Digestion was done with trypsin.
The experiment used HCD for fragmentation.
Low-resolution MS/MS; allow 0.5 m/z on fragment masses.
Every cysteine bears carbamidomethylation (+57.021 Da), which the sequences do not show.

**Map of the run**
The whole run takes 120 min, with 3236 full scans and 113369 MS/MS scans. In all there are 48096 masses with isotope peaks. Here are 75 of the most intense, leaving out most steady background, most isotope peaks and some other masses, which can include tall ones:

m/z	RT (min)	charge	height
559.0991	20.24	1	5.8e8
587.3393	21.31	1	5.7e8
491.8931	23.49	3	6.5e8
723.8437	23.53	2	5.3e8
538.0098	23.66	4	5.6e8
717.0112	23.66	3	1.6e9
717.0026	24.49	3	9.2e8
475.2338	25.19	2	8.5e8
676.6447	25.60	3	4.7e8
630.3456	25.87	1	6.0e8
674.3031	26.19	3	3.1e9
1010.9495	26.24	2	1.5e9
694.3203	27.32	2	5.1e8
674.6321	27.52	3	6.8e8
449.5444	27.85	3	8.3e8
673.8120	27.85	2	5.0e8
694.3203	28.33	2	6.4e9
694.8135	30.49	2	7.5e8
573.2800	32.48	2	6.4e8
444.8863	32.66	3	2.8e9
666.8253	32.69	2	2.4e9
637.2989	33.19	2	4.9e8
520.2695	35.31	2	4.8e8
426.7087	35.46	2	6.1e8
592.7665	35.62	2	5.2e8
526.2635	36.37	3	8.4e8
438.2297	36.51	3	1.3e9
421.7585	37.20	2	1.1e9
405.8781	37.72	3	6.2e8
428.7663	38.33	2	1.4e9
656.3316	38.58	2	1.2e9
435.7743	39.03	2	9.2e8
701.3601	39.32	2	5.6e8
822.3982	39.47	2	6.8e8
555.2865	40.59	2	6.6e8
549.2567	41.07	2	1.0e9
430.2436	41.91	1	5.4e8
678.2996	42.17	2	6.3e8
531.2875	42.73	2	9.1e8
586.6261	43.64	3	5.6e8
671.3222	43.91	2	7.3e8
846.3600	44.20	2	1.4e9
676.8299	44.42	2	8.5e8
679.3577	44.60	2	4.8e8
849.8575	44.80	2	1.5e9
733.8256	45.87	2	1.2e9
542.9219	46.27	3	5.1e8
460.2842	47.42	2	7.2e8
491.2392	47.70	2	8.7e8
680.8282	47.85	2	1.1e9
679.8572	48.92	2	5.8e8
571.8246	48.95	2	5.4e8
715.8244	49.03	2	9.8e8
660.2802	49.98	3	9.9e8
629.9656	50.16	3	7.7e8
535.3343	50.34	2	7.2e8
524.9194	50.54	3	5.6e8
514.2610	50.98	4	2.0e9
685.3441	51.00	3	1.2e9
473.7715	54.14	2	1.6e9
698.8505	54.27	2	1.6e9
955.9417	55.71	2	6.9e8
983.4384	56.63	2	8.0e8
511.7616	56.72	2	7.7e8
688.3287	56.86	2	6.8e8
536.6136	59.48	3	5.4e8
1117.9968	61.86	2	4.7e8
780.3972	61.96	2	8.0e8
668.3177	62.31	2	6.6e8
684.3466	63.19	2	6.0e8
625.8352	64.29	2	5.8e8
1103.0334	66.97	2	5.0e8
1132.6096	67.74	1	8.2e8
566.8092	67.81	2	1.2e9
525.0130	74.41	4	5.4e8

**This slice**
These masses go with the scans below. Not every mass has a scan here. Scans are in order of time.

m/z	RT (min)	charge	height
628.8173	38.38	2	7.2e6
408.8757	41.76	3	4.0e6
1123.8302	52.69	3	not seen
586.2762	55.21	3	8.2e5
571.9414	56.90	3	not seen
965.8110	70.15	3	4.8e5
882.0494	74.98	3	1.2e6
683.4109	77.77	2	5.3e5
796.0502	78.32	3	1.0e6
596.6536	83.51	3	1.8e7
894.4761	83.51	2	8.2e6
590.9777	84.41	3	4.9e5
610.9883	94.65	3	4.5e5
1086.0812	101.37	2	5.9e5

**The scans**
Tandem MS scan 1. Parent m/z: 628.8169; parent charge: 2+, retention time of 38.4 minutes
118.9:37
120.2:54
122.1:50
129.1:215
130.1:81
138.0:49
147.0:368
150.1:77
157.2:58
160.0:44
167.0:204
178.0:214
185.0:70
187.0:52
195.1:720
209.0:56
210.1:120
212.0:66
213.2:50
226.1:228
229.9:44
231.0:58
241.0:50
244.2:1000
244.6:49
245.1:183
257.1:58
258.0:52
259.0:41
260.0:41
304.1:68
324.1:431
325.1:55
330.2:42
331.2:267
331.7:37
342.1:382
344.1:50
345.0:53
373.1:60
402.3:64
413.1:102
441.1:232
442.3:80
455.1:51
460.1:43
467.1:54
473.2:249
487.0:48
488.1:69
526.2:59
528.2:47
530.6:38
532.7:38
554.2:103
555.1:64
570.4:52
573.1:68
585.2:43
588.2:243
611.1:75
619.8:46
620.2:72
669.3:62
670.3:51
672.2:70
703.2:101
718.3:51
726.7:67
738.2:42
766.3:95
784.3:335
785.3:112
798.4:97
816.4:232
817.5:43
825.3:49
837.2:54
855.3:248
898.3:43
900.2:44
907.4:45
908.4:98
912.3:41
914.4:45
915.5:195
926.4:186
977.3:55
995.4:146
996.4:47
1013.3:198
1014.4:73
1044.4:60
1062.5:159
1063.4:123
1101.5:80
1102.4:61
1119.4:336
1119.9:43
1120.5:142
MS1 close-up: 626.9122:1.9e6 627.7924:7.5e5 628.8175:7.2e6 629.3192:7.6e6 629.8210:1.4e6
Peak identities:
  120.2 imm. F
  129.1 y_1-H2O
  147.0 y_1
  167.0 a_2
  178.0 b_2-NH3
  195.1 b_2
  226.1 y_2-H2O
  244.2 y_2
  324.1 b_3-H2O
  331.2 y_3
  342.1 b_3
  413.1 a_4
  441.1 b_4
  442.3 b_4 isotope
  473.2 y_5
  526.2 a_5
  554.2 b_5
  588.2 y_6
  669.3 b_6
  703.2 y_7
  766.3 b_7-H2O
  784.3 b_7
  785.3 b_7 isotope
  798.4 y_8-H2O
  816.4 y_8
  817.5 y_8 isotope
  837.2 b_8-H2O
  855.3 b_8
  908.4 b_9-H2O
  915.5 y_9
  926.4 b_9
  995.4 b_10-H2O
  996.4 b_10-H2O isotope
  1013.3 b_10
  1014.4 b_10 isotope
  1044.4 y_10-H2O
  1062.5 y_10
  1063.4 y_10 isotope
  1101.5 y_11-H2O
  1119.4 y_11
Ranking: {"HGFVLDDAASPK": "very strong, 99%"}

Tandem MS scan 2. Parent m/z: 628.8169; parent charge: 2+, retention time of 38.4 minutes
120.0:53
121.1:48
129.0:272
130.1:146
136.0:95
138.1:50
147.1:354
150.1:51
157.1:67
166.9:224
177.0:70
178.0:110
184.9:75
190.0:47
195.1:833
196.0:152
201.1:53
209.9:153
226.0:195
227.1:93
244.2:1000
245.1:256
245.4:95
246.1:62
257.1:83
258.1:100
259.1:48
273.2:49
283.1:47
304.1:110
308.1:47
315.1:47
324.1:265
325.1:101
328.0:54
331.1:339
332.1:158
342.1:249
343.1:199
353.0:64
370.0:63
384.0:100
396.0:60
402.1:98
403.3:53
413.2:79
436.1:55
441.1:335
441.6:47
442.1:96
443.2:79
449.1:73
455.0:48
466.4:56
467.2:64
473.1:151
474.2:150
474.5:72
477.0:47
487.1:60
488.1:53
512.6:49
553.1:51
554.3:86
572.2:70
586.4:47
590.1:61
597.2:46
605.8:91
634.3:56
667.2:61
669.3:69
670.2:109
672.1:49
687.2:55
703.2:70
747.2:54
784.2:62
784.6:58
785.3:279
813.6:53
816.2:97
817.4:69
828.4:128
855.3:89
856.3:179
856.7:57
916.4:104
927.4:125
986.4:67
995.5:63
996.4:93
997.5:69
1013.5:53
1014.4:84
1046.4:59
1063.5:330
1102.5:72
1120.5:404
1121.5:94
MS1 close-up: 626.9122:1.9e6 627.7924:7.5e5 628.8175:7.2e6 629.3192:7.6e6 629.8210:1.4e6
The same precursor as scan 1 and at about the same time. Recurring here: that scan's b_7, b_8, b_10, y_1, y_2, y_3, y_5 and y_7.
Peak identities:
  120.0 imm. F
  129.0 y_1-H2O
  147.1 y_1
  166.9 a_2
  177.0 b_2-H2O
  195.1 b_2
  226.0 y_2-H2O
  244.2 y_2
  324.1 b_3-H2O
  331.1 y_3
  342.1 b_3
  402.1 y_4
  413.2 a_4
  441.1 b_4
  473.1 y_5
  554.3 b_5
  669.3 b_6
  703.2 y_7
  784.2 b_7
  855.3 b_8
  995.5 b_10-H2O
  1013.5 b_10
  1102.5 y_11-NH3
Ranking: {"HGFVLDDAASPK": "very strong, 99%"}

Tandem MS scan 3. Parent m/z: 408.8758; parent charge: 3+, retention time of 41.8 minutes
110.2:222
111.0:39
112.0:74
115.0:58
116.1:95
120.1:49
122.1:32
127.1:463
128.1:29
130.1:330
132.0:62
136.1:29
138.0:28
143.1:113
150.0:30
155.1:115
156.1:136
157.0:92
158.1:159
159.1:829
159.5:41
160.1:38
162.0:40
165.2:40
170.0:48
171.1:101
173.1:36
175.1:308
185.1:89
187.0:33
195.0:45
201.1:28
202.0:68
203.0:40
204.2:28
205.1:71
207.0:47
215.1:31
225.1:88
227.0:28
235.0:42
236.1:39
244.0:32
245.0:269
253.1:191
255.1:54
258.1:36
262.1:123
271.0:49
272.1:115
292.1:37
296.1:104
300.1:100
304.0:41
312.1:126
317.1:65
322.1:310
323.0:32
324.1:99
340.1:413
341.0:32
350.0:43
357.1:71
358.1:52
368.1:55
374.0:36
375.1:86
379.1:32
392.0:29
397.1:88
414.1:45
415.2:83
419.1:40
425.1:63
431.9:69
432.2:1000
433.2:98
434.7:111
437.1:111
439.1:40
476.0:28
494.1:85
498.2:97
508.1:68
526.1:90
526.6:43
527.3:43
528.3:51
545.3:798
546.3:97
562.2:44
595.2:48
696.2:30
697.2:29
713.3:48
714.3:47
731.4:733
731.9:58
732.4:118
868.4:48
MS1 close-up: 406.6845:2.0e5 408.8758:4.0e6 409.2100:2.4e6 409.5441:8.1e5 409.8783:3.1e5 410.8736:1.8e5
Peak identities:
  127.1 a_2
  155.1 b_2
  158.1 y_1-NH3
  159.1 imm. W
  175.1 y_1
  262.1 y_2
  357.1 b_4
  375.1 y_3
  397.1 b_7++
  415.2 y_4-NH3
  432.2 y_4
  433.2 y_4 isotope
  434.7 y_7++
  494.1 b_5
  545.3 y_5
  546.3 y_5 isotope
  731.4 y_6
  868.4 y_7
Ranking: {"GPSDHWIGLSR": "very strong, 99%"}

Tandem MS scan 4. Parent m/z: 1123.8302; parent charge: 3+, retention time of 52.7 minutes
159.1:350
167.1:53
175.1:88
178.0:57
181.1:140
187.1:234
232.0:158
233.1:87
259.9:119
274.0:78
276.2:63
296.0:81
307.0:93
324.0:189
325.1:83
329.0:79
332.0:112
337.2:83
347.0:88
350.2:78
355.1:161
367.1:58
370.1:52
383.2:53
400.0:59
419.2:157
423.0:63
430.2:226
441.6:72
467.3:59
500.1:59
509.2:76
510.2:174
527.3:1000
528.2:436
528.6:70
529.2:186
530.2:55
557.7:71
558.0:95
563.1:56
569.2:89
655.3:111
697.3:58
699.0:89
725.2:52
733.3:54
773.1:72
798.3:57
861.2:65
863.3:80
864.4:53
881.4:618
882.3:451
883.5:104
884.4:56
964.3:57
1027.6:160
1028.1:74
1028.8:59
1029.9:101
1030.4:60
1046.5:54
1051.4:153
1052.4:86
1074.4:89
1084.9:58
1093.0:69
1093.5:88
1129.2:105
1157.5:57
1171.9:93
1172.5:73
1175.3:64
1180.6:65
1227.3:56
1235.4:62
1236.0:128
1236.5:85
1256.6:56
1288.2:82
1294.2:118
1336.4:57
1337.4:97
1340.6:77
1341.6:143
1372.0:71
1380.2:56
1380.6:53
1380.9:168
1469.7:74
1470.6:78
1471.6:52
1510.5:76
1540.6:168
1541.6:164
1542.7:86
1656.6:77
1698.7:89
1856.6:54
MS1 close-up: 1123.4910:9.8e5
Peak identities:
  159.1 a_2
  167.1 y_3++
  175.1 y_1
  187.1 b_2
  276.2 y_2
  332.0 b_3-H2O
  350.2 b_3
  430.2 y_4
  509.2 y_5-H2O
  510.2 b_4
  527.3 y_5
  528.2 y_5 isotope
  655.3 y_6
  881.4 y_8
  882.3 y_8 isotope
  1051.4 y_10
  1052.4 y_10 isotope
  1171.9 y_22++
  1180.6 y_11
  1236.0 y_24++
  1340.6 y_12
  1380.2 y_27++
  1540.6 y_14
  1541.6 y_14 isotope
Ranking: {"SVYCVSSDGASAQEAAEDAECEGLPEKPPGTR picked at isotope +2": "strong, 95%"}

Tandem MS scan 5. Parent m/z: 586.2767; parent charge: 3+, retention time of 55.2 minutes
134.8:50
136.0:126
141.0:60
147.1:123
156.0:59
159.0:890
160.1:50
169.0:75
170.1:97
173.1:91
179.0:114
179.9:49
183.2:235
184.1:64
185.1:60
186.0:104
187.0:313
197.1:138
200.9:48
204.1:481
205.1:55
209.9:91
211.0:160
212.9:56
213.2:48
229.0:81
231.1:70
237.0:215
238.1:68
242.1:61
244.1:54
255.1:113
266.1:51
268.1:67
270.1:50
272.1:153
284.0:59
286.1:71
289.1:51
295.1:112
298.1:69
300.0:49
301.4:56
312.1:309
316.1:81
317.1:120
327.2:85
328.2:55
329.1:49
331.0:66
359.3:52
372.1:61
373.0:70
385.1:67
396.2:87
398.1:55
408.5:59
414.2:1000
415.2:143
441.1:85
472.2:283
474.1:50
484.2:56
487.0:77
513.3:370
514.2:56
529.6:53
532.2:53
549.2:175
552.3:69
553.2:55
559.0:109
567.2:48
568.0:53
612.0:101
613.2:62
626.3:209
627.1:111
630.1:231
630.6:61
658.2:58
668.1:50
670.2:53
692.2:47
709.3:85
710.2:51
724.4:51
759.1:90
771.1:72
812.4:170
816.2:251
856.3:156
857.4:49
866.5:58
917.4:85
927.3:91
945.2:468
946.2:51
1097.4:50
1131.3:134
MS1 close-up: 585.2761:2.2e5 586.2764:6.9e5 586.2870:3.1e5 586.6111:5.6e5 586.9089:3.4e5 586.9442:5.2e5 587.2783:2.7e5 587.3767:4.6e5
Peak identities:
  147.1 y_1
  159.0 imm. W
  186.0 y_2-H2O
  204.1 y_2
  237.0 b_3++
  284.0 a_2
  312.1 b_2
  317.1 y_3
  396.2 y_4-H2O
  414.2 y_4
  415.2 y_4 isotope
  472.2 b_3
  513.3 y_5
  514.2 y_5 isotope
  559.0 b_4
  626.3 y_6
  627.1 y_6 isotope
  630.1 b_5
  759.1 b_6
  812.4 y_7
  816.2 b_7
  927.3 b_8-H2O
  945.2 b_8
  946.2 b_8 isotope
  1131.3 b_9
Ranking: {"(carb)-MHCSAEGEWLVPIGK": "strong, 85%"}

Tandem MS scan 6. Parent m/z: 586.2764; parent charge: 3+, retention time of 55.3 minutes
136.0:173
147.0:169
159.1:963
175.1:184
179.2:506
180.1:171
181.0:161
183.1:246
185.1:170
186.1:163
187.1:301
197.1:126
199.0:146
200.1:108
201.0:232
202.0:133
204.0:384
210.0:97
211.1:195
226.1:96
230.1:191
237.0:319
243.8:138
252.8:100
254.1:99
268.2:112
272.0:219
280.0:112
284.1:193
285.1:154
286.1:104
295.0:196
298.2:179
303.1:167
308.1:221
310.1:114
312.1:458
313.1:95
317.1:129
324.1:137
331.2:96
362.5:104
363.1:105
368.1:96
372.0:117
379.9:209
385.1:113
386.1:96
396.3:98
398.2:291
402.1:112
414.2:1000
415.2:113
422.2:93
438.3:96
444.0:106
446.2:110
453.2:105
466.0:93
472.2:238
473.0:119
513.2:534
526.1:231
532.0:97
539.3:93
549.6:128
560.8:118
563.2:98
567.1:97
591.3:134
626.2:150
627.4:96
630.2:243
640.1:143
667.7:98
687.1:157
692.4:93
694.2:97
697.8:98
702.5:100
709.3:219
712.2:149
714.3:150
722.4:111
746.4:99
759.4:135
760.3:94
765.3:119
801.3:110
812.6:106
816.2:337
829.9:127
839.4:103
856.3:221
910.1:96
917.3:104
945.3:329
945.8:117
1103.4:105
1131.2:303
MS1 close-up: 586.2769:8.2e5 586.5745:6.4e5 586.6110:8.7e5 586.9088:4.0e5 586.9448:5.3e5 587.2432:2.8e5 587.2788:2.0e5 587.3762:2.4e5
The same precursor as scan 5 and at about the same time. Recurring here: scan 5's b_7, b_8, b_9, y_1, y_2, y_3, y_4 and y_5.
Peak identities:
  147.0 y_1
  159.1 imm. W
  187.1 y_2-NH3
  204.0 y_2
  237.0 b_3++
  280.0 b_4++
  284.1 a_2
  312.1 b_2
  317.1 y_3
  414.2 y_4
  415.2 y_4 isotope
  472.2 b_3
  513.2 y_5
  630.2 b_5
  816.2 b_7
  945.3 b_8
  1131.2 b_9
Ranking: {"(carb)-MHCSAEGEWLVPIGK": "strong, 85%"}

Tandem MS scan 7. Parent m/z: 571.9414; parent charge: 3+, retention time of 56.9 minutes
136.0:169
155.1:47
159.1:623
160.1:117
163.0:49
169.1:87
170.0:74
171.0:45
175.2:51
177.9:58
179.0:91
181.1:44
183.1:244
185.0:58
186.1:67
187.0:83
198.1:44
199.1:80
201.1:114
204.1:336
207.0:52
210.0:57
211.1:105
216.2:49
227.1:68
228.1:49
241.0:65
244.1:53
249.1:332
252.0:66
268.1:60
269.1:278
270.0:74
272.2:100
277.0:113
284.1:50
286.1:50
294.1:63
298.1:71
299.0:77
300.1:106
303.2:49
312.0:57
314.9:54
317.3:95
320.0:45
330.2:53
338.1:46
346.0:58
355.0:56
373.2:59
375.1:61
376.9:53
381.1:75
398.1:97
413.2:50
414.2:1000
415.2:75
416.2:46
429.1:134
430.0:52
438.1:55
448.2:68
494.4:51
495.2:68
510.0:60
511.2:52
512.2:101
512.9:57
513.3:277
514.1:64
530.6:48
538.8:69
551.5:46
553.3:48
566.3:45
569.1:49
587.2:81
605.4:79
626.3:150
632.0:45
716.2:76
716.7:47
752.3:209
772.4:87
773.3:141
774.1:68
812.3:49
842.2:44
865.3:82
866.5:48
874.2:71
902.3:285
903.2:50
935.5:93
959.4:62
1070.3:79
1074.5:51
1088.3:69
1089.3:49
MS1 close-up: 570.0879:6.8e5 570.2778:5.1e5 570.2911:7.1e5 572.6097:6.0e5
Relative to scan 6, this peptide measures about 43.00 Da lighter. Shared peaks include that scan's y_2, y_3, y_4 and y_5. Moved by the same mass: scan 6's b_2 to 269.1, b_3 to 429.1, b_5 to 587.2, b_7 to 773.3, b_8 to 902.3.
Peak identities:
  159.1 imm. W
  186.1 y_2-H2O
  187.0 y_2-NH3
  204.1 y_2
  269.1 b_2
  300.1 y_3-NH3
  317.3 y_3
  414.2 y_4
  415.2 y_4 isotope
  429.1 b_3
  430.0 b_3 isotope
  513.3 y_5
  514.1 y_5 isotope
  587.2 b_5
  626.3 y_6
  716.2 b_6
  773.3 b_7
  774.1 b_7 isotope
  902.3 b_8
  903.2 b_8 isotope
  1088.3 b_9
  1089.3 b_9 isotope
Ranking: {"MHCSAEGEWLVPIGK": "very strong, 99%"}

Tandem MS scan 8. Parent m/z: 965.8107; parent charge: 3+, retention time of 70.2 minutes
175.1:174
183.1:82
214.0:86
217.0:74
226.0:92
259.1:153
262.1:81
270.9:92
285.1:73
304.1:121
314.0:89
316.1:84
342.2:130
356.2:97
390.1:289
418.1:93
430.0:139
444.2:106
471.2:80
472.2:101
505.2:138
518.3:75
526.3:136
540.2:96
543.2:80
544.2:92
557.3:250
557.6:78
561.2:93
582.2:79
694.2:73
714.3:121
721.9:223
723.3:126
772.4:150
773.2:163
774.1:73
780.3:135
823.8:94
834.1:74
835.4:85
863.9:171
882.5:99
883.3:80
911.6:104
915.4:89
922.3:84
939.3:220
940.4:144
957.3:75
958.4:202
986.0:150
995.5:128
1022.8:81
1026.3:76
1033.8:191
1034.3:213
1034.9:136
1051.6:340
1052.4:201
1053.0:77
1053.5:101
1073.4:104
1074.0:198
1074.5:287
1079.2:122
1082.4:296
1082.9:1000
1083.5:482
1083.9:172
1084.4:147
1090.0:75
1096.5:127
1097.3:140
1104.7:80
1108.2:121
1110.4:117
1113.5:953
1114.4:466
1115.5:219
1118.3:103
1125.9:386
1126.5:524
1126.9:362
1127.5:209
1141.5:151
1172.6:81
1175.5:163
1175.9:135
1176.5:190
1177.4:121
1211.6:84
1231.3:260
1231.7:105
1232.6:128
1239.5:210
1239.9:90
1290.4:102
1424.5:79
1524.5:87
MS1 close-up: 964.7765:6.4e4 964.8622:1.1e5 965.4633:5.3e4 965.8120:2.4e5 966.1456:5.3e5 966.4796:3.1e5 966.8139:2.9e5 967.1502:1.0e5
Peak identities:
  175.1 y_1
  262.1 b_3
  304.1 y_2
  418.1 b_5
  472.2 y_3-H2O
  518.3 a_6
  557.6 y_8++
  714.3 b_8-H2O
  773.2 y_5
  774.1 y_5 isotope
  863.9 y_14++
  986.0 y_16++
  1034.3 y_17++
  1053.0 b_21-H2O++
  1082.9 y_18++
  1096.5 y_8-NH3
  1110.4 b_22++
  1113.5 y_8
  1114.4 y_8 isotope
  1126.5 y_19++
  1175.5 y_20++
  1211.6 y_9-NH3
  1239.5 y_21++
Ranking: {"GFGGVQVSPPNENAVITDPSRPWWER": "very strong, 99%"}

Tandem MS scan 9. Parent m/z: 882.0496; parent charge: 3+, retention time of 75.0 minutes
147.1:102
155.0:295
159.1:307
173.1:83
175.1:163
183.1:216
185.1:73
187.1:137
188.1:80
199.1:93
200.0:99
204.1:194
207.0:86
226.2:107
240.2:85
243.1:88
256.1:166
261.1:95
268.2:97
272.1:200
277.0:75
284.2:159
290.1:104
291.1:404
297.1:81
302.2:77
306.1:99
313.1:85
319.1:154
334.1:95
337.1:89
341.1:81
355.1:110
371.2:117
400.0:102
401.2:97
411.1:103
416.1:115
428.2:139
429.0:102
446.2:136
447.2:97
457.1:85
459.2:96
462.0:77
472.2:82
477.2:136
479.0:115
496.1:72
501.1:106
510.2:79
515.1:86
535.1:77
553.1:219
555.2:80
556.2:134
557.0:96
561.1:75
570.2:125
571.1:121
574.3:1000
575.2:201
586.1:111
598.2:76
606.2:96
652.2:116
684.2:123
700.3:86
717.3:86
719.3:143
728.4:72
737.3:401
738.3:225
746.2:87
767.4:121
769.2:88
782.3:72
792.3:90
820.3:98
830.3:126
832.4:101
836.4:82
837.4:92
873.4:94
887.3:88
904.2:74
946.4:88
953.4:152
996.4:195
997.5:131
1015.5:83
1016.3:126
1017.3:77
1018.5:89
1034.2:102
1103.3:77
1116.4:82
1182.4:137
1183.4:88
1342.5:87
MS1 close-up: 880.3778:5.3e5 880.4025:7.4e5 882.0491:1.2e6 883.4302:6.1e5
Peak identities:
  147.1 y_1
  159.1 imm. W
  187.1 y_2-NH3
  204.1 y_2
  261.1 a_2
  272.1 b_2-NH3
  291.1 y_3
  459.2 y_4-H2O
  477.2 y_4
  556.2 y_5-H2O
  574.3 y_5
  575.2 y_5 isotope
  606.2 b_5
  728.4 y_11++
  737.3 y_6
  738.3 y_6 isotope
  820.3 a_7
  830.3 b_7-H2O
  836.4 y_7
  904.2 b_15++
  996.4 y_8
  997.5 y_8 isotope
  1016.3 b_9-H2O
  1182.4 y_9
  1183.4 y_9 isotope
  1342.5 y_10
Ranking: {"QCETSLEGEPGLCWCVYPWSGK picked at isotope +1": "very strong, 99%"}

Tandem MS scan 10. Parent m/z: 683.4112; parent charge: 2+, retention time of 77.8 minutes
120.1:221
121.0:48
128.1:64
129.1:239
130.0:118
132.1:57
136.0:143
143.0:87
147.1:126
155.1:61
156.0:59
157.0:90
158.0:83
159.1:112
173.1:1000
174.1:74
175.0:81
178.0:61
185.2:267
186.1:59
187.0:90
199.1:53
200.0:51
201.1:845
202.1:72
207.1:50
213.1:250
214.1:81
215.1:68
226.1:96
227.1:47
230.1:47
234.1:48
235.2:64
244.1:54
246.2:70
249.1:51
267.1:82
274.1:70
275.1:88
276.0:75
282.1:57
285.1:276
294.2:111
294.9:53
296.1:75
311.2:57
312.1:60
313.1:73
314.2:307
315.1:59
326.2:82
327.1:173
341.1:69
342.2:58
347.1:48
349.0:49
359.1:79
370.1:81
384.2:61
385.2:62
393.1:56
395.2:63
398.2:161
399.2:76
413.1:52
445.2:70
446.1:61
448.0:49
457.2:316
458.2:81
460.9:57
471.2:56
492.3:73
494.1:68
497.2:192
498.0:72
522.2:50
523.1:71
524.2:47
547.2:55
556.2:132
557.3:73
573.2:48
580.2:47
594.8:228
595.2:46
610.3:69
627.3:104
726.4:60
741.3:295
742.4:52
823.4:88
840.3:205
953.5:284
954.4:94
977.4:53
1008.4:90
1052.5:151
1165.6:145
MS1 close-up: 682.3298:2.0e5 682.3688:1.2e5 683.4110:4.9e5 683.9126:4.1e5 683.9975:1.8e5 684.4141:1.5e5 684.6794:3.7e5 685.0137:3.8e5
Peak identities:
  120.1 imm. F
  129.1 y_1-H2O
  136.0 imm. Y
  147.1 y_1
  173.1 a_2
  201.1 b_2
  294.2 y_2
  296.1 b_3-H2O
  314.2 b_3
  385.2 a_4
  395.2 b_4-H2O
  457.2 y_3
  458.2 y_3 isotope
  556.2 y_4
  610.3 y_5-NH3
  627.3 y_5
  741.3 y_6
  742.4 y_6 isotope
  823.4 y_7-NH3
  840.3 y_7
  953.5 y_8
  954.4 y_8 isotope
  1052.5 y_9
  1165.6 y_10
Ranking: {"TVLVLVNAVYFK": "very strong, 99%"}

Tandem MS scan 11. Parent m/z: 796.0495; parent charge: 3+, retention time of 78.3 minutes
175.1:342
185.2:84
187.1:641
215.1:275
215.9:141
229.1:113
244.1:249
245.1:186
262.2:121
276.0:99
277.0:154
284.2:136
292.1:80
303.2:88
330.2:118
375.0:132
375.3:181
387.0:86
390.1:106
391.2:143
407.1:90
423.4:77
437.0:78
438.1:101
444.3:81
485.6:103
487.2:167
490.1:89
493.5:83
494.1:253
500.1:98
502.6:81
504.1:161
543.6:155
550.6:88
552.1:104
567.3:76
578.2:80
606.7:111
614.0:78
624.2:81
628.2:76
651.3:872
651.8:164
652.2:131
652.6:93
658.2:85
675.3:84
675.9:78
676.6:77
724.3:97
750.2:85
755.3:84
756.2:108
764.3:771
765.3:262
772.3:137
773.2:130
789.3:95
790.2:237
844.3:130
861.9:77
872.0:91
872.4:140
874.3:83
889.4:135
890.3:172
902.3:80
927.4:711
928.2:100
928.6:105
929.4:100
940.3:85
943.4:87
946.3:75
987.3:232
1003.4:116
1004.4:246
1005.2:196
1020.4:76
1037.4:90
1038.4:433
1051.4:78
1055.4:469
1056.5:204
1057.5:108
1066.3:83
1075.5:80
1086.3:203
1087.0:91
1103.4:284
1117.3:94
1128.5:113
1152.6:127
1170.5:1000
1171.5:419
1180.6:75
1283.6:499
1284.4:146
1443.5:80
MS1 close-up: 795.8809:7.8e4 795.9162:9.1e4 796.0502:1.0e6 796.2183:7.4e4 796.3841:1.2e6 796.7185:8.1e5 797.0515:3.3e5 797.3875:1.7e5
Peak identities:
  175.1 y_1
  187.1 a_2
  215.1 b_2
  244.1 y_2-H2O
  262.2 y_2
  375.3 y_3
  487.2 y_4-NH3
  490.1 b_4
  502.6 b_9++
  504.1 y_4
  552.1 b_10++
  651.3 y_5
  658.2 b_6-NH3
  675.3 b_6
  764.3 y_6
  765.3 y_6 isotope
  772.3 b_7-NH3
  789.3 b_7
  890.3 b_8
  927.4 y_7
  987.3 b_9-NH3
  1004.4 b_9
  1005.2 b_9 isotope
  1055.4 y_8
  1056.5 y_8 isotope
  1087.0 y_18++
  1103.4 b_10
  1170.5 y_9
  1171.5 y_9 isotope
  1283.6 y_10
  1284.4 y_10 isotope
Ranking: {"DVCDKGNTNVLDQYIFELSR": "very strong, 99%"}

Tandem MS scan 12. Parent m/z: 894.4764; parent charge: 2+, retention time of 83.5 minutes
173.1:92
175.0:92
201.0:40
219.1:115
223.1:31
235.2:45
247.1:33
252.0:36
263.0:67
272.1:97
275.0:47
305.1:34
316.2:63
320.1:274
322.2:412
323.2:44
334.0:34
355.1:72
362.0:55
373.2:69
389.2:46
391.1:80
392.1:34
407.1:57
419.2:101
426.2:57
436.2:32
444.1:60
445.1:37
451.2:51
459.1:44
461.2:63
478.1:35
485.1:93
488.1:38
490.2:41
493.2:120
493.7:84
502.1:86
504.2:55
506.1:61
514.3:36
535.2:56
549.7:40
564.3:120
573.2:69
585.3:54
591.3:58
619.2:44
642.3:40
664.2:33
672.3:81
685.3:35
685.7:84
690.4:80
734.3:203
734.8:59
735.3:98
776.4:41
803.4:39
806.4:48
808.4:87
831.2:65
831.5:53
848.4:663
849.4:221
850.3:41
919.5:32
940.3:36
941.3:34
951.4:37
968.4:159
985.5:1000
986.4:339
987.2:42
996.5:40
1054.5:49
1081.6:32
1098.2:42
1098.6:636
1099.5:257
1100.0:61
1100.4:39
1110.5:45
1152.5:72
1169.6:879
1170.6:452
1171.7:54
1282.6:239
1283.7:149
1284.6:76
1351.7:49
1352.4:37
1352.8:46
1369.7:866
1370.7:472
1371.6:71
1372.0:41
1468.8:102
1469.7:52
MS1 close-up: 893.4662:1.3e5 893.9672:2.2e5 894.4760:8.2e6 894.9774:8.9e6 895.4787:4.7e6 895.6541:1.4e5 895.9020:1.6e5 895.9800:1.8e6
Peak identities:
  173.1 b_2
  175.0 y_1
  305.1 y_2-NH3
  320.1 b_3
  322.2 y_2
  391.1 a_4
  419.2 b_4
  451.2 y_3
  493.2 y_8++
  506.1 b_5
  564.3 y_4
  585.3 y_10++
  591.3 a_6
  619.2 b_6
  672.3 b_7-H2O
  685.7 y_12++
  690.4 b_7
  734.3 y_6
  803.4 b_8
  808.4 y_14++
  848.4 y_7
  849.4 y_7 isotope
  968.4 y_8-NH3
  985.5 y_8
  986.4 y_8 isotope
  1054.5 b_10
  1081.6 y_9-NH3
  1098.6 y_9
  1099.5 y_9 isotope
  1152.5 y_10-NH3
  1169.6 y_10
  1170.6 y_10 isotope
  1282.6 y_11
  1283.7 y_11 isotope
  1351.7 y_12-H2O
  1369.7 y_12
  1370.7 y_12 isotope
  1468.8 y_13
  1469.7 y_13 isotope
Ranking: {"GDFVSLALHNGLLEFR": "very strong, 99%"}

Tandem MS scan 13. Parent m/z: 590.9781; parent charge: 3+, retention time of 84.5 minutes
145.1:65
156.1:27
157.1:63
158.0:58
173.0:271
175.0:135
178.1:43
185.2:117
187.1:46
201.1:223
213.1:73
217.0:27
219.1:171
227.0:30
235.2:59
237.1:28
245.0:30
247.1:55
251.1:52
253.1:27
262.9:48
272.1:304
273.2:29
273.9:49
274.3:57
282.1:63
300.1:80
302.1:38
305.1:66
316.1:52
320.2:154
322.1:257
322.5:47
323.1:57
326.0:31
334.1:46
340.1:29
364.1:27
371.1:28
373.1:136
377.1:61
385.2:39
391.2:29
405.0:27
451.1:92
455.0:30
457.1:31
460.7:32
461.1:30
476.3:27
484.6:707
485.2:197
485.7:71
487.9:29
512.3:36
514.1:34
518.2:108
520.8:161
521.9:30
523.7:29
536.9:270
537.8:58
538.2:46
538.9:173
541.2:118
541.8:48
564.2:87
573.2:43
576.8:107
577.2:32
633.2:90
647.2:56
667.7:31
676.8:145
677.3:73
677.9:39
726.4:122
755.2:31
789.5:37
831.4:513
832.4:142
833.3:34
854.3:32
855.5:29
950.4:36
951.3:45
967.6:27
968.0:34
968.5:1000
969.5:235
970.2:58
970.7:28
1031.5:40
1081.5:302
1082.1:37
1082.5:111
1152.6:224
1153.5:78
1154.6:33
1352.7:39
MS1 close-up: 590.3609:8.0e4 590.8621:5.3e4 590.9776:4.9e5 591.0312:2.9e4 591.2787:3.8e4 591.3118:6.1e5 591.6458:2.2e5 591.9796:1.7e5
Compared with scan 12, this peptide measures about 17.03 Da lighter. Shared peaks include that scan's b_2, b_3, y_1, y_2, y_3 and y_4. Moved by the same mass, divided by the ion's charge: that scan's y_7 to 831.4, y_8 to 968.5, y_9 to 1081.5, y_10 to 1152.6, y_10++ to 576.8.
Peak identities:
  145.1 a_2
  157.1 y_1-H2O
  173.0 b_2
  175.0 y_1
  302.1 b_3-H2O
  305.1 y_2-NH3
  320.2 b_3
  322.1 y_2
  451.1 y_3
  485.2 y_8++
  538.9 b_11-H2O++
  541.2 y_9++
  564.2 y_4
  576.8 y_10++
  633.2 y_11++
  676.8 y_12++
  677.3 y_5
  726.4 y_13++
  831.4 y_7
  832.4 y_7 isotope
  968.5 y_8
  969.5 y_8 isotope
  1081.5 y_9
  1152.6 y_10
  1153.5 y_10 isotope
  1352.7 y_12
Ranking: {"GDFVSLALHN(-nh3)GLLEFR": "moderate, 75%"}

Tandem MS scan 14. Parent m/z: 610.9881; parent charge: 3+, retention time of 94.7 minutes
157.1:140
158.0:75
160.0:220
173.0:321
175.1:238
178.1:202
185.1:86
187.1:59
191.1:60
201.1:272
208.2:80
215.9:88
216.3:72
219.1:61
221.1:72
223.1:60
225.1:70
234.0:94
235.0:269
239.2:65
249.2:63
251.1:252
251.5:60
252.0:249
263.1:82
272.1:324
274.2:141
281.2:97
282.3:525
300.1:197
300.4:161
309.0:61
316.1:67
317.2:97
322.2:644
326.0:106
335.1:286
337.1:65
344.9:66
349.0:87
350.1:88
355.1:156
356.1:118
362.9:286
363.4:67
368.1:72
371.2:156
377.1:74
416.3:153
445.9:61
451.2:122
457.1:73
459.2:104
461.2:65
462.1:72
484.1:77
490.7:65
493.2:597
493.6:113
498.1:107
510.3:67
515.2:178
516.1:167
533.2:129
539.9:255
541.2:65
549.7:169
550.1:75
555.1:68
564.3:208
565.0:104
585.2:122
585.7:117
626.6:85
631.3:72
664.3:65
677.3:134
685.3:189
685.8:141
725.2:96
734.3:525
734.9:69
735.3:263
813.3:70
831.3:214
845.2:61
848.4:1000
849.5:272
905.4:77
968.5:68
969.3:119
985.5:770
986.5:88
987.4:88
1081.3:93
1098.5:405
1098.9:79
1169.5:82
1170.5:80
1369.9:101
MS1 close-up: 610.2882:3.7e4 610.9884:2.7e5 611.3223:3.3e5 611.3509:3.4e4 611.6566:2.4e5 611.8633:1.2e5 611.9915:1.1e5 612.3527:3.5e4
Relative to scan 12, the neutral mass is about 43.00 Da heavier. The peaks in common include that scan's y_7, y_8, y_8++, y_9, y_10, y_10++, y_12 and y_12++. Moved by the same mass: that scan's b_2 to 215.9, b_3 to 362.9, b_4 to 462.1.
Peak identities:
  157.1 y_1-H2O
  175.1 y_1
  215.9 b_2
  322.2 y_2
  335.1 a_3
  362.9 b_3
  451.2 y_3
  462.1 b_4
  493.2 y_8++
  550.1 y_9++
  564.3 y_4
  585.2 y_10++
  677.3 y_5
  685.3 y_12++
  734.3 y_6
  734.9 y_13++
  831.3 y_7-NH3
  848.4 y_7
  849.5 y_7 isotope
  985.5 y_8
  986.5 y_8 isotope
  1098.5 y_9
  1169.5 y_10
  1369.9 y_12
Ranking: {"(carb)-GDFVSLALHNGLLEFR": "moderate, 75%"}

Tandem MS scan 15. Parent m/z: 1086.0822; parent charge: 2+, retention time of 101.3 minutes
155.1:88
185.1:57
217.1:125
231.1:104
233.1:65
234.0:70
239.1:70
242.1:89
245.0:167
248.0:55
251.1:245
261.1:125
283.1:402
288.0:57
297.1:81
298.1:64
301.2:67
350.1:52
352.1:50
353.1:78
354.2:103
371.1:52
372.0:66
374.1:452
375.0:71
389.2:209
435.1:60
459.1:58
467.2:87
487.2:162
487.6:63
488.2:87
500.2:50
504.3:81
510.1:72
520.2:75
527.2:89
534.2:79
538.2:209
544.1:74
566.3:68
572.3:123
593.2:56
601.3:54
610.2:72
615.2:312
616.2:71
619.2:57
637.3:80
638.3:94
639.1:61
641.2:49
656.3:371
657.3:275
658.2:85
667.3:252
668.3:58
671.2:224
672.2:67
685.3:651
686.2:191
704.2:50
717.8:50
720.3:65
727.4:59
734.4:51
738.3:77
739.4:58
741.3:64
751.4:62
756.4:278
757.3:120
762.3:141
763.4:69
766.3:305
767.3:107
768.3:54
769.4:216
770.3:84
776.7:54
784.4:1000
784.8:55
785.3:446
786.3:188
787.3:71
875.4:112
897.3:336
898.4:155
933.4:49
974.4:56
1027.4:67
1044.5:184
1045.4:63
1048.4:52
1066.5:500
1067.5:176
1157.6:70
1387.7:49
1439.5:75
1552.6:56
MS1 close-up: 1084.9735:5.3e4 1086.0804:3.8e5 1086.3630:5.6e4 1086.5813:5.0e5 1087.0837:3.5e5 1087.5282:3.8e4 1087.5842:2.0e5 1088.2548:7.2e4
Peak identities: no ion series assigned
Ranking: no reliable match

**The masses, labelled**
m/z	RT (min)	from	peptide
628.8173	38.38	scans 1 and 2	HGFVLDDAASPK
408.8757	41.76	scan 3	GPSDHWIGLSR
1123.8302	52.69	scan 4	SVYCVSSDGASAQEAAEDAECEGLPEKPPGTR picked at isotope +2
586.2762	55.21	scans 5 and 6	(carb)-MHCSAEGEWLVPIGK
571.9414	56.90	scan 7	MHCSAEGEWLVPIGK
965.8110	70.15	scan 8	GFGGVQVSPPNENAVITDPSRPWWER
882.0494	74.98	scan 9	QCETSLEGEPGLCWCVYPWSGK picked at isotope +1
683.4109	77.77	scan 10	TVLVLVNAVYFK
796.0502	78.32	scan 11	DVCDKGNTNVLDQYIFELSR
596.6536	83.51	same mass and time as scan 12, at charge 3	GDFVSLALHNGLLEFR
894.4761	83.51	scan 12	GDFVSLALHNGLLEFR
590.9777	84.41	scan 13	GDFVSLALHN(-nh3)GLLEFR (uncertain)
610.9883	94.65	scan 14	(carb)-GDFVSLALHNGLLEFR (uncertain)
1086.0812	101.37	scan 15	unlabelled